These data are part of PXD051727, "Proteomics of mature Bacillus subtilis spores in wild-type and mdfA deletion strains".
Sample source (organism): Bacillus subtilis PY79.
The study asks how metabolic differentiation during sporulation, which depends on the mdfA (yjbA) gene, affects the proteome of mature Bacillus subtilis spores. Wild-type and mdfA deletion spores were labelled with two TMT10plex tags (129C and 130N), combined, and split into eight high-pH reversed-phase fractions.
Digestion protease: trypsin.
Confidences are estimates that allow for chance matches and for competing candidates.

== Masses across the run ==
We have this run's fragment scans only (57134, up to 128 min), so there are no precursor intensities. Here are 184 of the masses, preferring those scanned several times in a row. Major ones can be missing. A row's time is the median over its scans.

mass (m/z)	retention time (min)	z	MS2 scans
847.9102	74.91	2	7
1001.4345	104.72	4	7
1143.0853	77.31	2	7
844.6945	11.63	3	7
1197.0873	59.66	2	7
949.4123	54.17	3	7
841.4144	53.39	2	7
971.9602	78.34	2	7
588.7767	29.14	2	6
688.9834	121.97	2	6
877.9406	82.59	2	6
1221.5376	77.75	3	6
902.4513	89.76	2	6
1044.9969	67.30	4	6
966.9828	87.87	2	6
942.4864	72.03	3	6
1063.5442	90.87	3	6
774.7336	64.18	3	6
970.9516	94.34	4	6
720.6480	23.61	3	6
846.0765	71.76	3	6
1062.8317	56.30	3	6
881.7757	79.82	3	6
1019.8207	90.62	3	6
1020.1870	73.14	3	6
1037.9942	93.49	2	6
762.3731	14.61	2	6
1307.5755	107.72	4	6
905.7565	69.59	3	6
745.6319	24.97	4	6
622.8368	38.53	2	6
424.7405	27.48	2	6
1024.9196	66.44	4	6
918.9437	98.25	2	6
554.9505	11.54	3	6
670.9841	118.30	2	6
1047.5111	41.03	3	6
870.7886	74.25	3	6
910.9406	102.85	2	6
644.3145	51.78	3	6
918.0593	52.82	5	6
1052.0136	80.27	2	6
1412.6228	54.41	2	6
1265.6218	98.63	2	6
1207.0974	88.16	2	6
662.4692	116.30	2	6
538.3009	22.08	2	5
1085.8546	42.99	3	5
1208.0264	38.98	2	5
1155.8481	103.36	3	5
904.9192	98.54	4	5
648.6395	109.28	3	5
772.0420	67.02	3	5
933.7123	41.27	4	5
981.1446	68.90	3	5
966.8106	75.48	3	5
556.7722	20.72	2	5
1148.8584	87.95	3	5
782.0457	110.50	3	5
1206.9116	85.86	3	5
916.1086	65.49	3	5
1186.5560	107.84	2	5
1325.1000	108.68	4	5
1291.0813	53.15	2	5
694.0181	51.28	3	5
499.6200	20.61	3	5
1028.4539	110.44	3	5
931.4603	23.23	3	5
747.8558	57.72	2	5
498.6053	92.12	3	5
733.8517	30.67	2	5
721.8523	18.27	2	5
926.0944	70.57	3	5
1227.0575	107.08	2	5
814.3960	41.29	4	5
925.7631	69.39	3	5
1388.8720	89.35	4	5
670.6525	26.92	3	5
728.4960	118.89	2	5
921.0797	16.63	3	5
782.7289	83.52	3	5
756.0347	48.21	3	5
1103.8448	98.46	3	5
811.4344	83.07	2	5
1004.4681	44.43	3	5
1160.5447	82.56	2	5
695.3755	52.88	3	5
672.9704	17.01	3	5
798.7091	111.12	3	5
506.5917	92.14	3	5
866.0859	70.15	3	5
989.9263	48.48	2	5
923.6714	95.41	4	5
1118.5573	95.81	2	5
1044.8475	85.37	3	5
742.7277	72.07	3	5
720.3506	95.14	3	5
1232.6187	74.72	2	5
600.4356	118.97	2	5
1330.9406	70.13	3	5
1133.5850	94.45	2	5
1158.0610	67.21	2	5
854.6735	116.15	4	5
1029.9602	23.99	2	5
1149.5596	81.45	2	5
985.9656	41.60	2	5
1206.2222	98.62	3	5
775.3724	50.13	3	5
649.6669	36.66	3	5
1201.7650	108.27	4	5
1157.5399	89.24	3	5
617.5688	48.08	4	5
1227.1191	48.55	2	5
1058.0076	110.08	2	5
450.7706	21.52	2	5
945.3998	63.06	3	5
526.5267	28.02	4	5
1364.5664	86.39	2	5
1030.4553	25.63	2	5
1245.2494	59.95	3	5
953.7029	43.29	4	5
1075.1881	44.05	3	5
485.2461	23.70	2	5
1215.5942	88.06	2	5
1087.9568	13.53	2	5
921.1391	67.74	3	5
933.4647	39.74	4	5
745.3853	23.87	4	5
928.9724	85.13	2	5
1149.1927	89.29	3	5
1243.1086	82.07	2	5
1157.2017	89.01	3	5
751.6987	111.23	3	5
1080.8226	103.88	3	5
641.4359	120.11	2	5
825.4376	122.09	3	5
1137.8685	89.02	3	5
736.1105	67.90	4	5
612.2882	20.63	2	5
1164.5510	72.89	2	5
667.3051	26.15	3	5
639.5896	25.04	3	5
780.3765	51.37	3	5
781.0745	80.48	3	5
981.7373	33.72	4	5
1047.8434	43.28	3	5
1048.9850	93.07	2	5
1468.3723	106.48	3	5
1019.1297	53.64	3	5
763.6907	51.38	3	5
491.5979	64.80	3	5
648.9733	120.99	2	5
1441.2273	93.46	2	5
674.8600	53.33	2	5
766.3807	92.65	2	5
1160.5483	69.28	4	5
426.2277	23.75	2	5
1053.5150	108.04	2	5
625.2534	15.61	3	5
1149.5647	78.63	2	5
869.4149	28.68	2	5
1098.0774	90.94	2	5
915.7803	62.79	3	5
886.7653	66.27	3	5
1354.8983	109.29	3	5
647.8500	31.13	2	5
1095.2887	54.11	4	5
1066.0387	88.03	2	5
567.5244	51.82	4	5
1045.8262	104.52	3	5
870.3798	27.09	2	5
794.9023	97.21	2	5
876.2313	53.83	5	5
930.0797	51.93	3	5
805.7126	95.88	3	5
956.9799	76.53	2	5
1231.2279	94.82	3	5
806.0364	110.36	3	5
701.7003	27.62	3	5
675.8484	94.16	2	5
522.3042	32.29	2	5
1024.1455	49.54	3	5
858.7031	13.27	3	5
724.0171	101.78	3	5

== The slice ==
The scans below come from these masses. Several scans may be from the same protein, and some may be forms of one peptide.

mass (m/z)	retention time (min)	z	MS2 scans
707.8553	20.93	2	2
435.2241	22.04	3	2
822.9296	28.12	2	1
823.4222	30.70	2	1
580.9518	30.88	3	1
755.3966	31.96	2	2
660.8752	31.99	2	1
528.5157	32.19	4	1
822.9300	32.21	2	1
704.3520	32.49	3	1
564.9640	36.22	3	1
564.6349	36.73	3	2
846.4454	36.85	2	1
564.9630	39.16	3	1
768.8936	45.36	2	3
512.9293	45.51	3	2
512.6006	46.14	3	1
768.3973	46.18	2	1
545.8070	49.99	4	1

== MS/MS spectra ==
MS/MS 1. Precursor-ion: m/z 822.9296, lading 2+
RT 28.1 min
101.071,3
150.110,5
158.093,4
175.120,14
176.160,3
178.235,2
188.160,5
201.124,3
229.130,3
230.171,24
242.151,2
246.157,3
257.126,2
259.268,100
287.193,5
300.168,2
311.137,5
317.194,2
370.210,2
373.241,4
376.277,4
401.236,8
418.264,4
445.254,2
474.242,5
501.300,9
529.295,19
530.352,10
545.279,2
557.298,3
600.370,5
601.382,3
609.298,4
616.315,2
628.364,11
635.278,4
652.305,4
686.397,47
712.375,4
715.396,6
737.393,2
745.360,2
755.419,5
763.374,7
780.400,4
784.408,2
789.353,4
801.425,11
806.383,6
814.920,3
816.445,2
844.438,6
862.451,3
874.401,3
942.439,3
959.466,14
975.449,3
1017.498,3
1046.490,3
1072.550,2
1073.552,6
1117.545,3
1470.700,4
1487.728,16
Peak annotations:
101.071: Q immonium
158.093: y1-NH3
175.120: y1
229.130: y2-NH3
230.171: whole tag
246.157: y2
287.193: b1
300.168: y3-NH3
317.194: y3
370.210: int. LQQ
373.241: a2
401.236: b2
445.254: y4
501.300: a3
529.295: b3
600.370: a4
628.364: b4
686.397: y6
715.396: b5
801.425: y7
816.445: a6
844.438: b6
942.439: b7-NH3
959.466: b7
1017.498: y9
1072.550: b8
Assignment: (+229.16)-GNQVSEN(+0.98)LQQAAR [firm, 99%]
Protein: Cortical fragment-lytic enzyme (sleL, P37531)

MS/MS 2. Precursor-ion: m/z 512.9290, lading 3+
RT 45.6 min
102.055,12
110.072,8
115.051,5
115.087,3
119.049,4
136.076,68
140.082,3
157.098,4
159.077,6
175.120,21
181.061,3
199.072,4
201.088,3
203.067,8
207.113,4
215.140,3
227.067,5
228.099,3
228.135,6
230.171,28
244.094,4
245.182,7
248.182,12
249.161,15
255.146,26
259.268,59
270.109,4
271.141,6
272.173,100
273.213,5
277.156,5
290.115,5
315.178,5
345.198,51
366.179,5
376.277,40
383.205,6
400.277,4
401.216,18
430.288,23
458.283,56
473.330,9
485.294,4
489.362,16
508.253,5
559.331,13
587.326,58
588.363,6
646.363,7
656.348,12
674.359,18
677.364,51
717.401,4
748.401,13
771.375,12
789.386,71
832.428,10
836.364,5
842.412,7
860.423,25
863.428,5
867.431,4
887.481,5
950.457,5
Peak annotations:
102.055: E immonium
136.076: Y immonium
175.120: y1
203.067: int. SN(+0.98)
230.171: whole tag
249.161: int. YL-CO
255.146: y2-NH3
272.173: y2
277.156: int. YL
345.198: b1
383.205: y3-H2O
401.216: y3
430.288: a2
458.283: b2
559.331: a3
587.326: b3
646.363: a4
656.348: b4-H2O
674.359: b4
677.364: y5
748.401: y6
771.375: b5-H2O
789.386: b5
832.428: a6
842.412: b6-H2O
860.423: b6
863.428: y7
950.457: y8
Assignment: (+229.16)-DIESN(+0.98)AYLEPR [firm, 99%]
Protein: Cortical fragment-lytic enzyme (sleL, P37531)

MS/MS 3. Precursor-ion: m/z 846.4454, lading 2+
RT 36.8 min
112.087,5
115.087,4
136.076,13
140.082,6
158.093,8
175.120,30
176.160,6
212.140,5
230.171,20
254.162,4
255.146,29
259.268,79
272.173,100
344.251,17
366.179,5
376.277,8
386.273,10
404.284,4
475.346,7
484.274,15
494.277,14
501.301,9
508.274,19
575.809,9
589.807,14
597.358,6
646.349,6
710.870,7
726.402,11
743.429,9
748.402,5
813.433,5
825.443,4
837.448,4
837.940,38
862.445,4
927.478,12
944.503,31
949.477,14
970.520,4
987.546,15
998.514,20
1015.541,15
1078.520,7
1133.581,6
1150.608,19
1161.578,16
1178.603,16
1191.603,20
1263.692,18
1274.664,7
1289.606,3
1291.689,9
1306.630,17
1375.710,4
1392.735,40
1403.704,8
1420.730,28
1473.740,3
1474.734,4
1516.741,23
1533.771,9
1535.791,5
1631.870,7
Relative to scan 2, the neutral mass is about 155.11 Da heavier. Shared peaks include that scan's y1, y2 and y6. Moved by the same mass: scan 2's b5 to 944.503 (b6 here), b6 to 1015.541 (b7 here).
Peak annotations:
112.087: R-NH3 immonium
136.076: Y immonium
158.093: y1-NH3
175.120: y1
230.171: whole tag
254.162: y2-H2O
255.146: y2-NH3
272.173: y2
386.273: b1
484.274: b2-NH3
501.301: b2
508.274: b7^2+
589.807: b8^2+
597.358: b3-NH3
646.349: b9^2+
710.870: b10^2+
726.402: b4-NH3
743.429: b4
748.402: y6
813.433: b5-NH3
837.448: precursor-H2O^2+
837.940: precursor-NH3^2+
862.445: y7
927.478: b6-NH3
944.503: b6
949.477: y8
987.546: a7
998.514: b7-NH3
1015.541: b7
1078.520: y9
1150.608: a8
1161.578: b8-NH3
1178.603: b8
1191.603: y10
1263.692: a9
1274.664: b9-NH3
1289.606: y11-NH3
1291.689: b9
1306.630: y11
1392.735: a10
1403.704: b10-NH3
1420.730: b10
Assignment: (+229.16)-RDIESNAYLEPR [firm, 99%]
Protein: Cortical fragment-lytic enzyme (sleL, P37531)

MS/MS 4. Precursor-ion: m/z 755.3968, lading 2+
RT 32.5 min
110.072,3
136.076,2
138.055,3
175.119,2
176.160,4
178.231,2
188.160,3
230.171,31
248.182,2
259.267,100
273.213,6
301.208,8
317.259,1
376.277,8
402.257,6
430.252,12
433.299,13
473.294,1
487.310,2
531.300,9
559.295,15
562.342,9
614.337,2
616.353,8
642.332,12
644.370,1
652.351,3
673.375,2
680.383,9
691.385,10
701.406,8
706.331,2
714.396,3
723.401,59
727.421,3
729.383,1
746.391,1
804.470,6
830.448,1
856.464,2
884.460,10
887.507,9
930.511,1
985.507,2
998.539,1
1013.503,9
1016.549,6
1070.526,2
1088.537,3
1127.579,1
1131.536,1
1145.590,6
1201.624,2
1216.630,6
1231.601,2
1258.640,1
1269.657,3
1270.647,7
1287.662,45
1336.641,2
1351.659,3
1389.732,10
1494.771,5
Peak annotations:
230.171: whole tag
273.213: a1
301.208: b1
376.277: y1
402.257: a2
430.252: b2
433.299: y2
531.300: a3
559.295: b3
562.342: y3
642.332: b4-CH4SO
673.375: y4-H2O
691.385: y4
706.331: b4
723.401: precursor-CH4SO^2+
746.391: precursor-H2O^2+
804.470: y5
884.460: b6-CH4SO
887.507: y6-CH4SO
1013.503: b7-CH4SO
1016.549: y7-CH4SO
1070.526: b8-CH4SO
1145.590: y8-CH4SO
Assignment: (+229.16)-AEEM(+15.99)IEEGK(+229.16) [firm, 99%]
Protein: Transaldolase (tal, P19669)

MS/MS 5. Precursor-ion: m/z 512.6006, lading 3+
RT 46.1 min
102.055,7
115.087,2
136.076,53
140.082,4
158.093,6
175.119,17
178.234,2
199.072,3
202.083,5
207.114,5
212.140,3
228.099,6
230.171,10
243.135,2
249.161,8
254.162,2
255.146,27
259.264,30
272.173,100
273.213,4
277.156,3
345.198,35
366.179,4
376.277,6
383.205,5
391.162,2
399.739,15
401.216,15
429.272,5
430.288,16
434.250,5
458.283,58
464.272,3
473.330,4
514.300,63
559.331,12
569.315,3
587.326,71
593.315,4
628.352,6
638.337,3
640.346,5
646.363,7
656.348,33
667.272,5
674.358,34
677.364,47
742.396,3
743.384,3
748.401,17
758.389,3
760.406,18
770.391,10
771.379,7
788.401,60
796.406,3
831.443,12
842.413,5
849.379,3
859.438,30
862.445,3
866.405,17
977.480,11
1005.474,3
Compared with scan 2, this peptide measures about 0.99 Da lighter. Shared peaks include that scan's b2, b3, b4, y1, y2, y3, y5 and y6. Shifted by that mass: scan 2's b5 to 788.401, b6 to 859.438, y7 to 862.445.
Peak annotations:
102.055: E immonium
136.076: Y immonium
158.093: y1-NH3
175.119: y1
202.083: int. SN
230.171: whole tag
243.135: int. IE
249.161: int. YL-CO
254.162: y2-H2O
255.146: y2-NH3
272.173: y2
277.156: int. YL
345.198: b1
383.205: y3-H2O
401.216: y3
430.288: a2
458.283: b2
514.300: y4
559.331: a3
569.315: b3-H2O
587.326: b3
646.363: a4
656.348: b4-H2O
674.358: b4
677.364: y5
748.401: y6
760.406: a5
770.391: b5-H2O
771.379: b5-NH3
788.401: b5
831.443: a6
842.413: b6-NH3
859.438: b6
862.445: y7
1005.474: b7-NH3
Assignment: (+229.16)-DIESNAYLEPR [firm, 99%]
Protein: Cortical fragment-lytic enzyme (sleL, P37531)

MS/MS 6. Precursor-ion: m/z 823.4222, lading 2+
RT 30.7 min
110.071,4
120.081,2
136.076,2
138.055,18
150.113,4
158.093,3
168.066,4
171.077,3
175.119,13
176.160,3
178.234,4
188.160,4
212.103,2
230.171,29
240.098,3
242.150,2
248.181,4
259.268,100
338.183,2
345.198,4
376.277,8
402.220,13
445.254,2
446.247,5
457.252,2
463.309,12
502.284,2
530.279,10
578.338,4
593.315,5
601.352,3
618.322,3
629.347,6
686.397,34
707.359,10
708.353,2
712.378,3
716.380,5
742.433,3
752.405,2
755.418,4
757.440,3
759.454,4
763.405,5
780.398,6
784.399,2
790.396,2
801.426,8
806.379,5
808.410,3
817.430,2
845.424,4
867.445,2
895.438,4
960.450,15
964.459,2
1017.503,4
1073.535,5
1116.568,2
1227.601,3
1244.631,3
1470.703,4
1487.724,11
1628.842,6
Compared with scan 1, the neutral mass is about 0.99 Da heavier. Shared peaks include that scan's y1, y4, y6, y7 and y9. Shifted by that mass: that scan's b2 to 402.220, b3 to 530.279, b4 to 629.347, b5 to 716.380, b6 to 845.424.
Peak annotations:
158.093: y1-NH3
175.119: y1
230.171: whole tag
402.220: b2
445.254: y4
502.284: a3
530.279: b3
601.352: a4
629.347: b4
686.397: y6
716.380: b5
784.399: y7-NH3
801.426: y7
817.430: a6
845.424: b6
960.450: b7
1017.503: y9
1073.535: b8
1116.568: y10
1227.601: y11-NH3
1244.631: y11
Assignment: (+229.16)-GN(+0.98)QVSEN(+0.98)LQQAAR [firm, 98%]
Protein: Cortical fragment-lytic enzyme (sleL, P37531)

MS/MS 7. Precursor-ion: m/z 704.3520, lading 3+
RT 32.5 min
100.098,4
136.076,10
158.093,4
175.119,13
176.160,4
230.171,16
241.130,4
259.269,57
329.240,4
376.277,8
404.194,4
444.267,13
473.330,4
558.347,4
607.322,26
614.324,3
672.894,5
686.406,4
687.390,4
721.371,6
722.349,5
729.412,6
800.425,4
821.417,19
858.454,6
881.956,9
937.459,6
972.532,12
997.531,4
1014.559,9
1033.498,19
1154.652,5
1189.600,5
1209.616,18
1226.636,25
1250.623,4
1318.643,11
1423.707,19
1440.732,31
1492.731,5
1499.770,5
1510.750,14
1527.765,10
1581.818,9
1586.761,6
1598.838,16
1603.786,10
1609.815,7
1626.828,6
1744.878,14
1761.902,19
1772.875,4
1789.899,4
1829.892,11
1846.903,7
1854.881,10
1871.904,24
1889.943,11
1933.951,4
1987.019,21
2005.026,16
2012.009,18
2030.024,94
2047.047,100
Peak annotations:
136.076: Y immonium
158.093: y1-NH3
175.119: y1
230.171: whole tag
329.240: b1
444.267: b2
607.322: y5-CH4SO
722.349: y6-CH4SO
729.412: b4
821.417: y7-CH4SO
858.454: b5
997.531: b6-NH3
1014.559: b6
1033.498: y9-CH4SO
1189.600: y10-CH4SO
1209.616: b8-NH3
1226.636: b8
1318.643: y11-CH4SO
1423.707: b10-NH3
1440.732: b10
1499.770: a11
1510.750: b11-NH3
1527.765: b11
1598.838: a12
1603.786: y13-CH4SO
1609.815: b12-NH3
1626.828: b12
1761.902: a13
1772.875: b13-NH3
1789.899: b13
Assignment: (+229.16)-VDREERPDVDSVYM(+15.99)R [firm, 99%]
Protein: Uncharacterized protein YyaL (yyaL, P37512)

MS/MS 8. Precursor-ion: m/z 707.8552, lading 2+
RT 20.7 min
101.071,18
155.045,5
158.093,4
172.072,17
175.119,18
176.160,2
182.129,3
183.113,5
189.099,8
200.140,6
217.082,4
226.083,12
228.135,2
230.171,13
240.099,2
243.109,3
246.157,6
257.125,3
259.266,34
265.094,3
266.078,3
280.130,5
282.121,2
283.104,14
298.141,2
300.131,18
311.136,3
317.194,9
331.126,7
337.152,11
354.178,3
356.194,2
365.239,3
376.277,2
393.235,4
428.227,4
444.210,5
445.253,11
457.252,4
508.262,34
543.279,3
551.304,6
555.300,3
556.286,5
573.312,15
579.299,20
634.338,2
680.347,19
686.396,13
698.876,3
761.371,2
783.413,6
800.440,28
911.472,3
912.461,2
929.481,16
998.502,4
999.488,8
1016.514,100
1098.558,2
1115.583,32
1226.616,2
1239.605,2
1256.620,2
Compared with scan 1, the neutral mass is about 230.15 Da lighter. Shared peaks include that scan's y1, y2, y3, y4 and y6.
Peak annotations:
101.071: Q immonium
155.045: b2-NH3
158.093: y1-NH3
172.072: b2
175.119: y1
200.140: int. QV-CO
217.082: int. SE
228.135: int. QV
243.109: int. NQ
246.157: y2
257.125: int. QQ
282.121: b3-H2O
283.104: b3-NH3
300.131: b3
317.194: y3
331.126: int. SEN
356.194: int. NLQ
428.227: y4-NH3
444.210: int. QVSE
445.253: y4
556.286: y5-NH3
573.312: y5
686.396: y6
783.413: y7-NH3
800.440: y7
911.472: y8-H2O
912.461: y8-NH3
929.481: y8
998.502: y9-H2O
999.488: y9-NH3
1016.514: y9
1098.558: y10-NH3
1115.583: y10
1226.616: y11-NH3
Assignment: GNQVSENLQQAAR [firm, 99%]
Protein: Cortical fragment-lytic enzyme (sleL, P37531)

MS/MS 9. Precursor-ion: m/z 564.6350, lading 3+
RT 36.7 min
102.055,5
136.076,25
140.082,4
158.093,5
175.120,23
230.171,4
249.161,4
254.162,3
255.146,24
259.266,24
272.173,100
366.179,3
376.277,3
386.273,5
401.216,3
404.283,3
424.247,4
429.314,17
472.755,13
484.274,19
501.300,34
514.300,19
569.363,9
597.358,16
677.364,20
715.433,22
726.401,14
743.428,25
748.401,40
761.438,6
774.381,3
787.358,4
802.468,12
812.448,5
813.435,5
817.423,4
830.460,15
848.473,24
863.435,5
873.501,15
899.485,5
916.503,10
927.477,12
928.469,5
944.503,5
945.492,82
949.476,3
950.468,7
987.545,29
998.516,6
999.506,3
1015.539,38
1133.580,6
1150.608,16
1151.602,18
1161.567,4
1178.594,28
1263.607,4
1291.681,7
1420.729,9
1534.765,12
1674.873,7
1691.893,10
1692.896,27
Same neutral mass as scan 3, in a different charge state and at about the same time. The peaks in common include that scan's b7, b8, b9, b10, y1, y2, y6 and y8.
Peak annotations:
102.055: E immonium
136.076: Y immonium
158.093: y1-NH3
175.120: y1
230.171: whole tag
254.162: y2-H2O
255.146: y2-NH3
272.173: y2
386.273: b1
401.216: y3
472.755: b6^2+
484.274: b2-NH3
501.300: b2
514.300: y4
597.358: b3-NH3
677.364: y5
715.433: a4
726.401: b4-NH3
743.428: b4
748.401: y6
802.468: a5
812.448: b5-H2O
813.435: b5-NH3
830.460: b5
916.503: a6
927.477: b6-NH3
944.503: b6
949.476: y8
987.545: a7
998.516: b7-NH3
1015.539: b7
1150.608: a8
1151.602: a8 iso1
1178.594: b8
1291.681: b9
1420.729: b10
1691.893: precursor
Assignment: (+229.16)-RDIESNAYLEPR [firm, 99%]
Protein: Cortical fragment-lytic enzyme (sleL, P37531)

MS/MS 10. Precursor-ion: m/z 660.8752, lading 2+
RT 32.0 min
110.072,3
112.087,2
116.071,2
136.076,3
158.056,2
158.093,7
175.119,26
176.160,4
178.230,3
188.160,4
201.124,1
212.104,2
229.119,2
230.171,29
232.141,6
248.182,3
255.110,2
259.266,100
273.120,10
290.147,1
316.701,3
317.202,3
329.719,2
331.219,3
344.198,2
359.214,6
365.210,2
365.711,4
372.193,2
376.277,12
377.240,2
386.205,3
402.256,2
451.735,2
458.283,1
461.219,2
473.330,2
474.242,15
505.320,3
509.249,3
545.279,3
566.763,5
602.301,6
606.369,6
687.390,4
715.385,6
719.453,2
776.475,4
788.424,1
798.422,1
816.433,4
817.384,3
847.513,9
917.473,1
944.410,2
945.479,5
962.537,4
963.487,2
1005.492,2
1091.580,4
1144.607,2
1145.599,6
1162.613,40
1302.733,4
Peak annotations:
230.171: whole tag
331.219: a1
359.214: b1
376.277: y1
474.242: b2
505.320: y2
545.279: b3
602.301: b4
606.369: y3
687.390: a5
715.385: b5
719.453: y4
776.475: y5
798.422: b6-H2O
816.433: b6
847.513: y6
945.479: b7
962.537: y7
Assignment: (+229.16)-EDAGLTEK(+229.16) [firm, 99%]
Protein: Uncharacterized protein YyaL (yyaL, P37512)

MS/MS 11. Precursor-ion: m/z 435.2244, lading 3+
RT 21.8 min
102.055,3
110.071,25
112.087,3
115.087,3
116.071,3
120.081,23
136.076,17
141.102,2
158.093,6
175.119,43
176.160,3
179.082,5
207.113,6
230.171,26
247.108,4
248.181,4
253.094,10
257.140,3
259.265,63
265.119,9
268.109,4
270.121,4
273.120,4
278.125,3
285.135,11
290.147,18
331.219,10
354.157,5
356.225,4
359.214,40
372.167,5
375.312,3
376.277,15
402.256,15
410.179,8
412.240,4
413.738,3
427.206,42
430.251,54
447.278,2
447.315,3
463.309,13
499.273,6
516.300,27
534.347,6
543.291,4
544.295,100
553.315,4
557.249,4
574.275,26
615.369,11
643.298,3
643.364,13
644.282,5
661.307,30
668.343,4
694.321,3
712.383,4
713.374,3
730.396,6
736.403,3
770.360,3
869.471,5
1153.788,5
Peak annotations:
102.055: E immonium
110.071: H immonium
112.087: R-NH3 immonium
120.081: F immonium
158.093: y1-NH3
175.119: y1
230.171: whole tag
253.094: int. HD
257.140: int. FH-CO
273.120: y2-NH3
285.135: int. FH
290.147: y2
331.219: a1
354.157: int. SFH-H2O
359.214: b1
372.167: int. SFH
402.256: a2
410.179: y3-NH3
412.240: b2-H2O
427.206: y3
430.251: b2
516.300: a3
544.295: b3
557.249: y4-NH3
574.275: y4
615.369: a4
643.298: y5-H2O
643.364: b4
644.282: y5-NH3
661.307: y5
712.383: b5-H2O
713.374: b5-NH3
730.396: b5
Assignment: (+229.16)-EANVSFHDR [firm, 99%]
Protein: Transaldolase (tal, P19669)

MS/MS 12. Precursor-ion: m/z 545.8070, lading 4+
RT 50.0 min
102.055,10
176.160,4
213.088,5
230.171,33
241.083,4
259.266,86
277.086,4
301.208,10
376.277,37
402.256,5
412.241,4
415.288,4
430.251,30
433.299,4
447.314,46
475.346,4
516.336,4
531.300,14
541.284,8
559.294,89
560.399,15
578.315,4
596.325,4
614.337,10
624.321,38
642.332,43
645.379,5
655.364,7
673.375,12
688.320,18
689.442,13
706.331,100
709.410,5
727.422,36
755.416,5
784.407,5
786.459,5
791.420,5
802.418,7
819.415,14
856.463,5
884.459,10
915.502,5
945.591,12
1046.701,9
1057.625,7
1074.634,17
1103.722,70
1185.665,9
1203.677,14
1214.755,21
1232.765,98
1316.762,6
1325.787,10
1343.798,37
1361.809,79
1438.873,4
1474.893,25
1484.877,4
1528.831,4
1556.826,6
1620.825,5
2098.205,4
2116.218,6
Compared with scan 4, this peptide measures about 670.42 Da heavier. The peaks in common include scan 4's b1, b2, b3, b4 and y1. Moved by the same mass: that scan's y2 to 1103.722 (y6 here), y3 to 1232.765 (y7 here), y4 to 1361.809 (y8 here), y5 to 1474.893 (y9 here).
Peak annotations:
102.055: E immonium
230.171: whole tag
277.086: int. EM(+15.99)
301.208: b1
376.277: y1
402.256: a2
412.241: b2-H2O
415.288: int. GK(+229.16)
430.251: b2
447.314: y2
531.300: a3
541.284: b3-H2O
559.294: b3
560.399: y3
642.332: b4-CH4SO
673.375: int. EEGK(+229.16)
688.320: b4-H2O
689.442: y4
706.331: b4
755.416: b5-CH4SO
791.420: a5
819.415: b5
884.459: b6-CH4SO
1046.701: y5
1103.722: y6
1214.755: y7-H2O
1232.765: y7
1343.798: y8-H2O
1361.809: y8
1474.893: y9
1556.826: b10-CH4SO
1620.825: b10
Assignment: (+229.16)-AEEM(+15.99)IEEGK(+229.16)ELAK(+229.16) [firm, 99%]
Protein: Transaldolase (tal, P19669)

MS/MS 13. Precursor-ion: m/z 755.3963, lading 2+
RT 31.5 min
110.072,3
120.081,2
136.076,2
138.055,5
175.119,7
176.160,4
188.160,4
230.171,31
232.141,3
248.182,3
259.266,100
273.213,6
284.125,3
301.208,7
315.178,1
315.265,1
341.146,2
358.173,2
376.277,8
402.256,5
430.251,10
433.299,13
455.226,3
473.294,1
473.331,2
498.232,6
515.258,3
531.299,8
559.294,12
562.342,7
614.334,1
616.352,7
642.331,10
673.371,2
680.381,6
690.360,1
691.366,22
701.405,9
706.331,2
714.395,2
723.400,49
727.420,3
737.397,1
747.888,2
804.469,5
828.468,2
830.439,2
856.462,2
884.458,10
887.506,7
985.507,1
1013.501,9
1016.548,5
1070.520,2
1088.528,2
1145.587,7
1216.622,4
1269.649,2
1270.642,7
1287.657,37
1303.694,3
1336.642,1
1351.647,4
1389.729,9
The same precursor as scan 4. Shared peaks include scan 4's b1, b2, b3, b4, y1, y2, y3 and y5.
Peak annotations:
230.171: whole tag
273.213: a1
301.208: b1
376.277: y1
402.256: a2
430.251: b2
433.299: y2
531.299: a3
559.294: b3
562.342: y3
642.331: b4-CH4SO
673.371: y4-H2O
706.331: b4
723.400: precursor-CH4SO^2+
804.469: y5
884.458: b6-CH4SO
887.506: y6-CH4SO
1013.501: b7-CH4SO
1016.548: y7-CH4SO
1070.520: b8-CH4SO
1145.587: y8-CH4SO
Assignment: (+229.16)-AEEM(+15.99)IEEGK(+229.16) [firm, 99%]
Protein: Transaldolase (tal, P19669)

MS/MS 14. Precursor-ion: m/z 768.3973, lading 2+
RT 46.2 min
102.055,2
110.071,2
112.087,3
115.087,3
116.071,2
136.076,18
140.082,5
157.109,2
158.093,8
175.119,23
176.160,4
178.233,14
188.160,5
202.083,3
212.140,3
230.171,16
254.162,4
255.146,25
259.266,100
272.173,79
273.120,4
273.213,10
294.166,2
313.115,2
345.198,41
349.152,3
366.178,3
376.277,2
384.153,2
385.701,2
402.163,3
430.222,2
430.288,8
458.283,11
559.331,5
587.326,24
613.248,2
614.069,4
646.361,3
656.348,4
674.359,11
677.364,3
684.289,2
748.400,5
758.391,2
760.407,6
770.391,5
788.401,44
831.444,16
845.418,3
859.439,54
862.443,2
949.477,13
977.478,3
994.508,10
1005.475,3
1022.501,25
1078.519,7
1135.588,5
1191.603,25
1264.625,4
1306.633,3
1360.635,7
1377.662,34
Same neutral mass as scan 5, in a different charge state and at about the same time. Recurring here: scan 5's b4, b5, b6, y1, y2, y5, y6 and y7.
Peak annotations:
102.055: E immonium
112.087: R-NH3 immonium
136.076: Y immonium
157.109: y1-H2O
158.093: y1-NH3
175.119: y1
202.083: int. SN
230.171: whole tag
254.162: y2-H2O
255.146: y2-NH3
272.173: y2
273.120: int. SNA
345.198: b1
349.152: int. NAY
402.163: int. ESNA
430.288: a2
458.283: b2
559.331: a3
587.326: b3
646.361: a4
656.348: b4-H2O
674.359: b4
677.364: y5
748.400: y6
760.407: a5
770.391: b5-H2O
788.401: b5
831.444: a6
845.418: y7-NH3
859.439: b6
862.443: y7
949.477: y8
994.508: a7
1005.475: b7-NH3
1022.501: b7
1078.519: y9
1135.588: b8
1191.603: y10
1264.625: b9
Assignment: (+229.16)-DIESNAYLEPR [firm, 99%]
Protein: Cortical fragment-lytic enzyme (sleL, P37531)

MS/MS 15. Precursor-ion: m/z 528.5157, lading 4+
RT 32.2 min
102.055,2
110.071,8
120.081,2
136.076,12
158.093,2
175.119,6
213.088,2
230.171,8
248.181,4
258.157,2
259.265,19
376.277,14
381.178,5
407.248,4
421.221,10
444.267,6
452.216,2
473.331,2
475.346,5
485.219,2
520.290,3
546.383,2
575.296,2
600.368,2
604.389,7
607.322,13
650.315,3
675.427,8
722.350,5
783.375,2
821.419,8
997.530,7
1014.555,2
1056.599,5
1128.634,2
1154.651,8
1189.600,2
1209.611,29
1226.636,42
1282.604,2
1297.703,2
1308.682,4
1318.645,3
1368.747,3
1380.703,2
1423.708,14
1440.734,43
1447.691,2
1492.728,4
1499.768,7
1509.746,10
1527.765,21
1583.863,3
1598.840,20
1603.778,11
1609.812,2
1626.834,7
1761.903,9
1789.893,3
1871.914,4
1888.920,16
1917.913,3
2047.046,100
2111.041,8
The same neutral mass as scan 7, in a different charge state and at about the same time. Shared peaks include that scan's b2, b6, b8, b10, b11, b12, b13 and y1.
Peak annotations:
102.055: E immonium
136.076: Y immonium
158.093: y1-NH3
175.119: y1
230.171: whole tag
258.157: y2-CH4SO
421.221: b5-NH3^2+
444.267: b2
485.219: y3
520.290: y4-CH4SO
600.368: b3
607.322: y5-CH4SO
722.350: y6-CH4SO
821.419: y7-CH4SO
997.530: b6-NH3
1014.555: b6
1189.600: y10-CH4SO
1209.611: b8-NH3
1226.636: b8
1308.682: b9-NH3
1318.645: y11-CH4SO
1423.708: b10-NH3
1440.734: b10
1447.691: y12-CH4SO
1499.768: a11
1509.746: b11-H2O
1527.765: b11
1598.840: a12
1603.778: y13-CH4SO
1609.812: b12-NH3
1626.834: b12
1761.903: a13
1789.893: b13
2111.041: precursor
Assignment: (+229.16)-VDREERPDVDSVYM(+15.99)R [firm, 99%]
Protein: Uncharacterized protein YyaL (yyaL, P37512)

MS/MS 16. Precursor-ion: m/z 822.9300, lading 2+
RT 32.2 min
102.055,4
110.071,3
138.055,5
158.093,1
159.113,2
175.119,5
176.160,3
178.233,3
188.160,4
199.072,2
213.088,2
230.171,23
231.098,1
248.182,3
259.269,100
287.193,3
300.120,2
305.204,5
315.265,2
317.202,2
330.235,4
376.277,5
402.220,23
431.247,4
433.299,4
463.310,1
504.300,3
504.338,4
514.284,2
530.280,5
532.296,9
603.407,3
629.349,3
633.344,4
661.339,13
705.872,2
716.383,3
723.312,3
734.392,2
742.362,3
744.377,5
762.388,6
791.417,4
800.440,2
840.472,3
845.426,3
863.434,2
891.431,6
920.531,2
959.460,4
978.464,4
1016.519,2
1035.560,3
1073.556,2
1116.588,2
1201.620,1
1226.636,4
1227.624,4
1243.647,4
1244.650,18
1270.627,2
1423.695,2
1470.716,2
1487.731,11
Same precursor as scan 1, but 4 min later. A modification may sit on another residue here, which would move the fragments between the two sites. The peaks in common include that scan's b1, b7 and y1.
Peak annotations:
102.055: E immonium
158.093: y1-NH3
175.119: y1
230.171: whole tag
287.193: b1
402.220: b2
530.280: b3
629.349: b4
716.383: b5
800.440: y7
845.426: b6
959.460: b7
1016.519: y9
1243.647: y11
Assignment: (+229.16)-GN(+0.98)QVSENLQQAAR [firm, 99%]
Protein: Cortical fragment-lytic enzyme (sleL, P37531)

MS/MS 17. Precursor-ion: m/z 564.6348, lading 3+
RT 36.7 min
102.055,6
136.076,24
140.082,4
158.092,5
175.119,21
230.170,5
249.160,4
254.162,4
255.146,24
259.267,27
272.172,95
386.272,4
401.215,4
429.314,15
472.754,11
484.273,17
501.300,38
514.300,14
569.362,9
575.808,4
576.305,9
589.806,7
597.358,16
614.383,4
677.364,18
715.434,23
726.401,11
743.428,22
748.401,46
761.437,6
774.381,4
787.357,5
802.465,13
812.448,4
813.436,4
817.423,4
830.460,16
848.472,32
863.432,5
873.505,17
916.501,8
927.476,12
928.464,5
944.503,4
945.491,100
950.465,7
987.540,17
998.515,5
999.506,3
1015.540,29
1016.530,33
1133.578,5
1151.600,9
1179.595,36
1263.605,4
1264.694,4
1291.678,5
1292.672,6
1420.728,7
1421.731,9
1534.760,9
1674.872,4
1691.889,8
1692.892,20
Same precursor as scan 9 and at about the same time. Recurring here: that scan's b9, b10, y1, y2, y3, y4, y5 and y6.
Peak annotations:
102.055: E immonium
136.076: Y immonium
158.092: y1-NH3
175.119: y1
230.170: whole tag
254.162: y2-H2O
255.146: y2-NH3
272.172: y2
386.272: b1
401.215: y3
472.754: b6^2+
484.273: b2-NH3
501.300: b2
514.300: y4
589.806: b8^2+
597.358: b3-NH3
614.383: b3
677.364: y5
715.434: a4
726.401: b4-NH3
743.428: b4
748.401: y6
802.465: a5
812.448: b5-H2O
813.436: b5-NH3
830.460: b5
927.476: b6-NH3
944.503: b6
987.540: a7
998.515: b7-NH3
1015.540: b7
1291.678: b9
1292.672: b9 iso1
1420.728: b10
1421.731: b10 iso1
1691.889: precursor
Assignment: (+229.16)-RDIESNAYLEPR [firm, 99%]
Protein: Cortical fragment-lytic enzyme (sleL, P37531)

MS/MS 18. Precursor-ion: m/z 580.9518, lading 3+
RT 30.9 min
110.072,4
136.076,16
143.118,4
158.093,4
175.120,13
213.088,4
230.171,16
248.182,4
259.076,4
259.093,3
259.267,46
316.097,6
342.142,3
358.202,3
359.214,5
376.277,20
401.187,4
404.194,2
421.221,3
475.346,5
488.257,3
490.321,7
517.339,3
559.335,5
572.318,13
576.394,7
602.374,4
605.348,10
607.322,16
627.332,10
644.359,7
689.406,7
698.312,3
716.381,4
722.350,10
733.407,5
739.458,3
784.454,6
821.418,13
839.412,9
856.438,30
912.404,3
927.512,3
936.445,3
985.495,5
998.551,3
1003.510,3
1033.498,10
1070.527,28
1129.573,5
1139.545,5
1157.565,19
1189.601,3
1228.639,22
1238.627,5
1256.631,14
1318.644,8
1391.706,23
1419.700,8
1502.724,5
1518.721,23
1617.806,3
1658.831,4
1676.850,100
Relative to scan 15, this peptide measures about 370.20 Da lighter. Shared peaks include that scan's y1. Moved by the same mass: that scan's b6 to 644.359 (b3 here), b8 to 856.438 (b5 here), b10 to 1070.527 (b7 here), b11 to 1157.565 (b8 here), b12 to 1256.631 (b9 here).
Peak annotations:
136.076: Y immonium
158.093: y1-NH3
175.120: y1
230.171: whole tag
359.214: b1
421.221: y3-CH4SO
488.257: b2
607.322: y5-CH4SO
627.332: b3-NH3
644.359: b3
722.350: y6-CH4SO
821.418: y7-CH4SO
839.412: b5-NH3
856.438: b5
936.445: y8-CH4SO
1033.498: y9-CH4SO
1070.527: b7
1129.573: a8
1157.565: b8
1189.601: y10-CH4SO
1228.639: a9
1238.627: b9-H2O
1256.631: b9
1318.644: y11-CH4SO
1391.706: a10
1419.700: b10
Assignment: (+229.16)-EERPDVDSVYM(+15.99)R [firm, 99%]
Protein: Uncharacterized protein YyaL (yyaL, P37512)

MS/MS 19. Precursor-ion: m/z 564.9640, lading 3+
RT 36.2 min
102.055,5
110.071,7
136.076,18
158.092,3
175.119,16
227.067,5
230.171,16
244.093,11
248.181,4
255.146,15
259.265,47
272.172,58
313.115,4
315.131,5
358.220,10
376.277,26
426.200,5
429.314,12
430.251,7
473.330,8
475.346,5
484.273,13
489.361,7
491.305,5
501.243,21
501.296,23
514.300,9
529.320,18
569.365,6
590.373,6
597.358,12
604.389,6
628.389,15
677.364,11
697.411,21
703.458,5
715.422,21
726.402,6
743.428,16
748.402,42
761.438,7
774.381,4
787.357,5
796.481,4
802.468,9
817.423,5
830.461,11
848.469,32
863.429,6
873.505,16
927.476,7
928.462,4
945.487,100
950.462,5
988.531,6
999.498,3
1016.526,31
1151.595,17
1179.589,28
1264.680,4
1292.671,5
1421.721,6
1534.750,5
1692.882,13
Relative to scan 9, the neutral mass is about 0.99 Da heavier. Recurring here: that scan's b2, b4, b5, y1, y2, y4, y5 and y6. Moved by the same mass: scan 9's b6 to 945.487, b7 to 1016.526, b8 to 1179.589, b9 to 1292.671, b10 to 1421.721.
Peak annotations:
102.055: E immonium
136.076: Y immonium
158.092: y1-NH3
175.119: y1
230.171: whole tag
255.146: y2-NH3
272.172: y2
484.273: b2-NH3
501.296: b2
514.300: y4
597.358: b3-NH3
677.364: y5
726.402: b4-NH3
743.428: b4
748.402: y6
802.468: a5
830.461: b5
863.429: y7
927.476: b6-H2O
928.462: b6-NH3
945.487: b6
950.462: y8
988.531: a7
999.498: b7-NH3
1016.526: b7
1151.595: a8
1179.589: b8
1264.680: a9
1292.671: b9
1421.721: b10
1692.882: precursor
Assignment: (+229.16)-RDIESN(+0.98)AYLEPR [firm, 99%]
Protein: Cortical fragment-lytic enzyme (sleL, P37531)

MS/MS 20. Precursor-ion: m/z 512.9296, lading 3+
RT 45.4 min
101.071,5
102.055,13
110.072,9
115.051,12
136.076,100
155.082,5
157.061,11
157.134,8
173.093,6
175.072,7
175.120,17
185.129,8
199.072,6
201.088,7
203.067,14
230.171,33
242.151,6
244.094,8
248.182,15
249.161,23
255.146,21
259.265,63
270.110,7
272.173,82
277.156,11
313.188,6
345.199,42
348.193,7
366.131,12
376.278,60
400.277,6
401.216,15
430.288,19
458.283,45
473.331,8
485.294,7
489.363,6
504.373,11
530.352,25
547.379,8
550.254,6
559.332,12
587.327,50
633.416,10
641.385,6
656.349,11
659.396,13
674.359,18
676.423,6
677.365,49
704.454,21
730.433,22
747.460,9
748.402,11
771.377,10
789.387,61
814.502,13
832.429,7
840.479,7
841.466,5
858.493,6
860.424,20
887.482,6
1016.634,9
The same precursor as scan 2 and at about the same time. Recurring here: that scan's b4, b5, b6, y1, y2, y3, y5 and y6.
Peak annotations:
102.055: E immonium
136.076: Y immonium
175.072: int. SN(+0.98)-CO
175.120: y1
203.067: int. SN(+0.98)
230.171: whole tag
249.161: int. YL-CO
255.146: y2-NH3
272.173: y2
277.156: int. YL
345.199: b1
348.193: int. AYL
401.216: y3
430.288: a2
458.283: b2
559.332: a3
587.327: b3
656.349: b4-H2O
674.359: b4
677.365: y5
748.402: y6
771.377: b5-H2O
789.387: b5
832.429: a6
860.424: b6
Assignment: (+229.16)-DIESN(+0.98)AYLEPR [firm, 99%]
Protein: Cortical fragment-lytic enzyme (sleL, P37531)

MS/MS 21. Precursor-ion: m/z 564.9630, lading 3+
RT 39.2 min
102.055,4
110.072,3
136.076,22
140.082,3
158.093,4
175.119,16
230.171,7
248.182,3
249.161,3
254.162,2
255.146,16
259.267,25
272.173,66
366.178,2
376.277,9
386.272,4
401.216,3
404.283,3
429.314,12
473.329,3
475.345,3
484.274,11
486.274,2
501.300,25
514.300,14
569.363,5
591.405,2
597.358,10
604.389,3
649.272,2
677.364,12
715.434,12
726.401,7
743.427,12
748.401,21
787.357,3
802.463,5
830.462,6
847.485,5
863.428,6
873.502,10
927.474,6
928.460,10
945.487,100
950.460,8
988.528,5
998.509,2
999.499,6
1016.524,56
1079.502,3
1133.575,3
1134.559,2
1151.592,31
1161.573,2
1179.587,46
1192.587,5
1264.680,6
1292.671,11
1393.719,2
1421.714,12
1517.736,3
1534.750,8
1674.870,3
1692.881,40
The same precursor as scan 19, but 3 min later. Recurring here: scan 19's b10, y1, y2, y4, y5, y6, y7 and y8.
Peak annotations:
102.055: E immonium
136.076: Y immonium
158.093: y1-NH3
175.119: y1
230.171: whole tag
254.162: y2-H2O
255.146: y2-NH3
272.173: y2
386.272: b1
401.216: y3
484.274: b2-NH3
501.300: b2
514.300: y4
597.358: b3-NH3
677.364: y5
715.434: a4
726.401: b4-NH3
743.427: b4
748.401: y6
802.463: a5
830.462: b5
863.428: y7
927.474: b6-H2O
928.460: b6-NH3
945.487: b6
950.460: y8
988.528: a7
998.509: b7-H2O
999.499: b7-NH3
1016.524: b7
1079.502: y9
1151.592: a8
1161.573: b8-H2O
1179.587: b8
1192.587: y10
1264.680: a9
1292.671: b9
1393.719: a10
1421.714: b10
1692.881: precursor
Assignment: (+229.16)-RDIESN(+0.98)AYLEPR [firm, 99%]
Protein: Cortical fragment-lytic enzyme (sleL, P37531)

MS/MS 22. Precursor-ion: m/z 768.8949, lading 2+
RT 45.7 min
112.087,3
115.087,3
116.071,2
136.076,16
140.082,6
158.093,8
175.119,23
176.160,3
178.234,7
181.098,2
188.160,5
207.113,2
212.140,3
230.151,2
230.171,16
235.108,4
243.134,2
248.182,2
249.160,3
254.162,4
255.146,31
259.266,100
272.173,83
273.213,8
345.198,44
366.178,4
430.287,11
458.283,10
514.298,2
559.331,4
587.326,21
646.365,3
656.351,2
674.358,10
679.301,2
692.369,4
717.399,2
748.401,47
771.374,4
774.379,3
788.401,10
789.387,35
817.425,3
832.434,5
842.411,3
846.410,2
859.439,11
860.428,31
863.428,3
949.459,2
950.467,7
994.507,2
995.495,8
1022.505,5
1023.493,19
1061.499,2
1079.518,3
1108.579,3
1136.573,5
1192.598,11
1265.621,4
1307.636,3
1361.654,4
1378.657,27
The same neutral mass as scan 20, in a different charge state and at about the same time. The peaks in common include that scan's b2, b3, b4, b5, b6, y1, y2 and y6.
Peak annotations:
112.087: R-NH3 immonium
136.076: Y immonium
158.093: y1-NH3
175.119: y1
207.113: int. AY-CO
230.171: whole tag
235.108: int. AY
243.134: int. IE
254.162: y2-H2O
255.146: y2-NH3
272.173: y2
345.198: b1
430.287: a2
458.283: b2
514.298: y4
559.331: a3
587.326: b3
646.365: a4
656.351: b4-H2O
674.358: b4
748.401: y6
771.374: b5-H2O
789.387: b5
842.411: b6-H2O
846.410: y7-NH3
860.428: b6
863.428: y7
950.467: y8
995.495: a7
1023.493: b7
1061.499: y9-H2O
1108.579: a8
1136.573: b8
1192.598: y10
1265.621: b9
Assignment: (+229.16)-DIESN(+0.98)AYLEPR [firm, 99%]
Protein: Cortical fragment-lytic enzyme (sleL, P37531)

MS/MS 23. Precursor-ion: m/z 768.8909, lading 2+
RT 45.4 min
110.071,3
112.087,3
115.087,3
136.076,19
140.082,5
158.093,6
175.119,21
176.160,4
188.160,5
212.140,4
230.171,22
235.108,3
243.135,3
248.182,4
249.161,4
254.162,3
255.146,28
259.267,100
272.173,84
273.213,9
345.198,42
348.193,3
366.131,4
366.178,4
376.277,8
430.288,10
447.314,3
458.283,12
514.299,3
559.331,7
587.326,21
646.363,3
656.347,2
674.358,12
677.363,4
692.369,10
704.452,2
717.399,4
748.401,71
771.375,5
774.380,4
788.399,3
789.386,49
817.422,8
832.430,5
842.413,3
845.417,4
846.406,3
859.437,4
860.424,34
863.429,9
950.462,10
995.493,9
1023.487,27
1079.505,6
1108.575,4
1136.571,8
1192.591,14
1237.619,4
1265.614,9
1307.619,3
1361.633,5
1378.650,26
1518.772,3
The same neutral mass as scan 20, at another charge and at about the same time. The peaks in common include scan 20's b3, b4, b5, b6, y1, y2, y5 and y6.
Peak annotations:
112.087: R-NH3 immonium
136.076: Y immonium
158.093: y1-NH3
175.119: y1
230.171: whole tag
235.108: int. AY
243.135: int. IE
254.162: y2-H2O
255.146: y2-NH3
272.173: y2
345.198: b1
348.193: int. AYL
430.288: a2
458.283: b2
514.299: y4
559.331: a3
587.326: b3
646.363: a4
656.347: b4-H2O
674.358: b4
677.363: y5
748.401: y6
771.375: b5-H2O
789.386: b5
832.430: a6
842.413: b6-H2O
845.417: y7-H2O
846.406: y7-NH3
860.424: b6
863.429: y7
950.462: y8
995.493: a7
1023.487: b7
1079.505: y9
1108.575: a8
1136.571: b8
1192.591: y10
1237.619: a9
1265.614: b9
Assignment: (+229.16)-DIESN(+0.98)AYLEPR [firm, 99%]
Protein: Cortical fragment-lytic enzyme (sleL, P37531)

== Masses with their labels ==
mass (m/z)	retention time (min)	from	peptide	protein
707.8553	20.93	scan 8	GNQVSENLQQAAR	sleL
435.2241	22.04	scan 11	(+229.16)-EANVSFHDR	tal
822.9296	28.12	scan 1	(+229.16)-GNQVSEN(+0.98)LQQAAR	sleL
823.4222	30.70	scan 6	(+229.16)-GN(+0.98)QVSEN(+0.98)LQQAAR	sleL
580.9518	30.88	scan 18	(+229.16)-EERPDVDSVYM(+15.99)R	yyaL
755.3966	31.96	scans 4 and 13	(+229.16)-AEEM(+15.99)IEEGK(+229.16)	tal
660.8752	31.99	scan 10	(+229.16)-EDAGLTEK(+229.16)	yyaL
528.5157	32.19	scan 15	(+229.16)-VDREERPDVDSVYM(+15.99)R	yyaL
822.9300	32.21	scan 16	(+229.16)-GN(+0.98)QVSENLQQAAR	sleL
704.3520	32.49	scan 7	(+229.16)-VDREERPDVDSVYM(+15.99)R	yyaL
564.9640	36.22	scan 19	(+229.16)-RDIESN(+0.98)AYLEPR	sleL
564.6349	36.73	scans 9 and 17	(+229.16)-RDIESNAYLEPR	sleL
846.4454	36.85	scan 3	(+229.16)-RDIESNAYLEPR	sleL
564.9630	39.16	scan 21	(+229.16)-RDIESN(+0.98)AYLEPR	sleL
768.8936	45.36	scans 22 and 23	(+229.16)-DIESN(+0.98)AYLEPR	sleL
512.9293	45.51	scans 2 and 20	(+229.16)-DIESN(+0.98)AYLEPR	sleL
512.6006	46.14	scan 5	(+229.16)-DIESNAYLEPR	sleL
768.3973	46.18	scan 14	(+229.16)-DIESNAYLEPR	sleL
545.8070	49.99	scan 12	(+229.16)-AEEM(+15.99)IEEGK(+229.16)ELAK(+229.16)	tal

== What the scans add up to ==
- Scans 1, 2, 3, 5, 6, 8, 9, 14, 16, 17, 19, 20, 21, 22 and 23: 3 peptides of Cortical fragment-lytic enzyme (sleL, P37531). These scans cover residues 101-125 of its 431 residues.
- Scans 4, 11, 12 and 13: 3 peptides of Transaldolase (tal, P19669). These scans cover residues 35-43 and 64-76 of its 212 residues.
- Scans 7, 10, 15 and 18: 3 peptides of Uncharacterized protein YyaL (yyaL, P37512). These scans cover residues 84-98 and 381-388 of its 689 residues.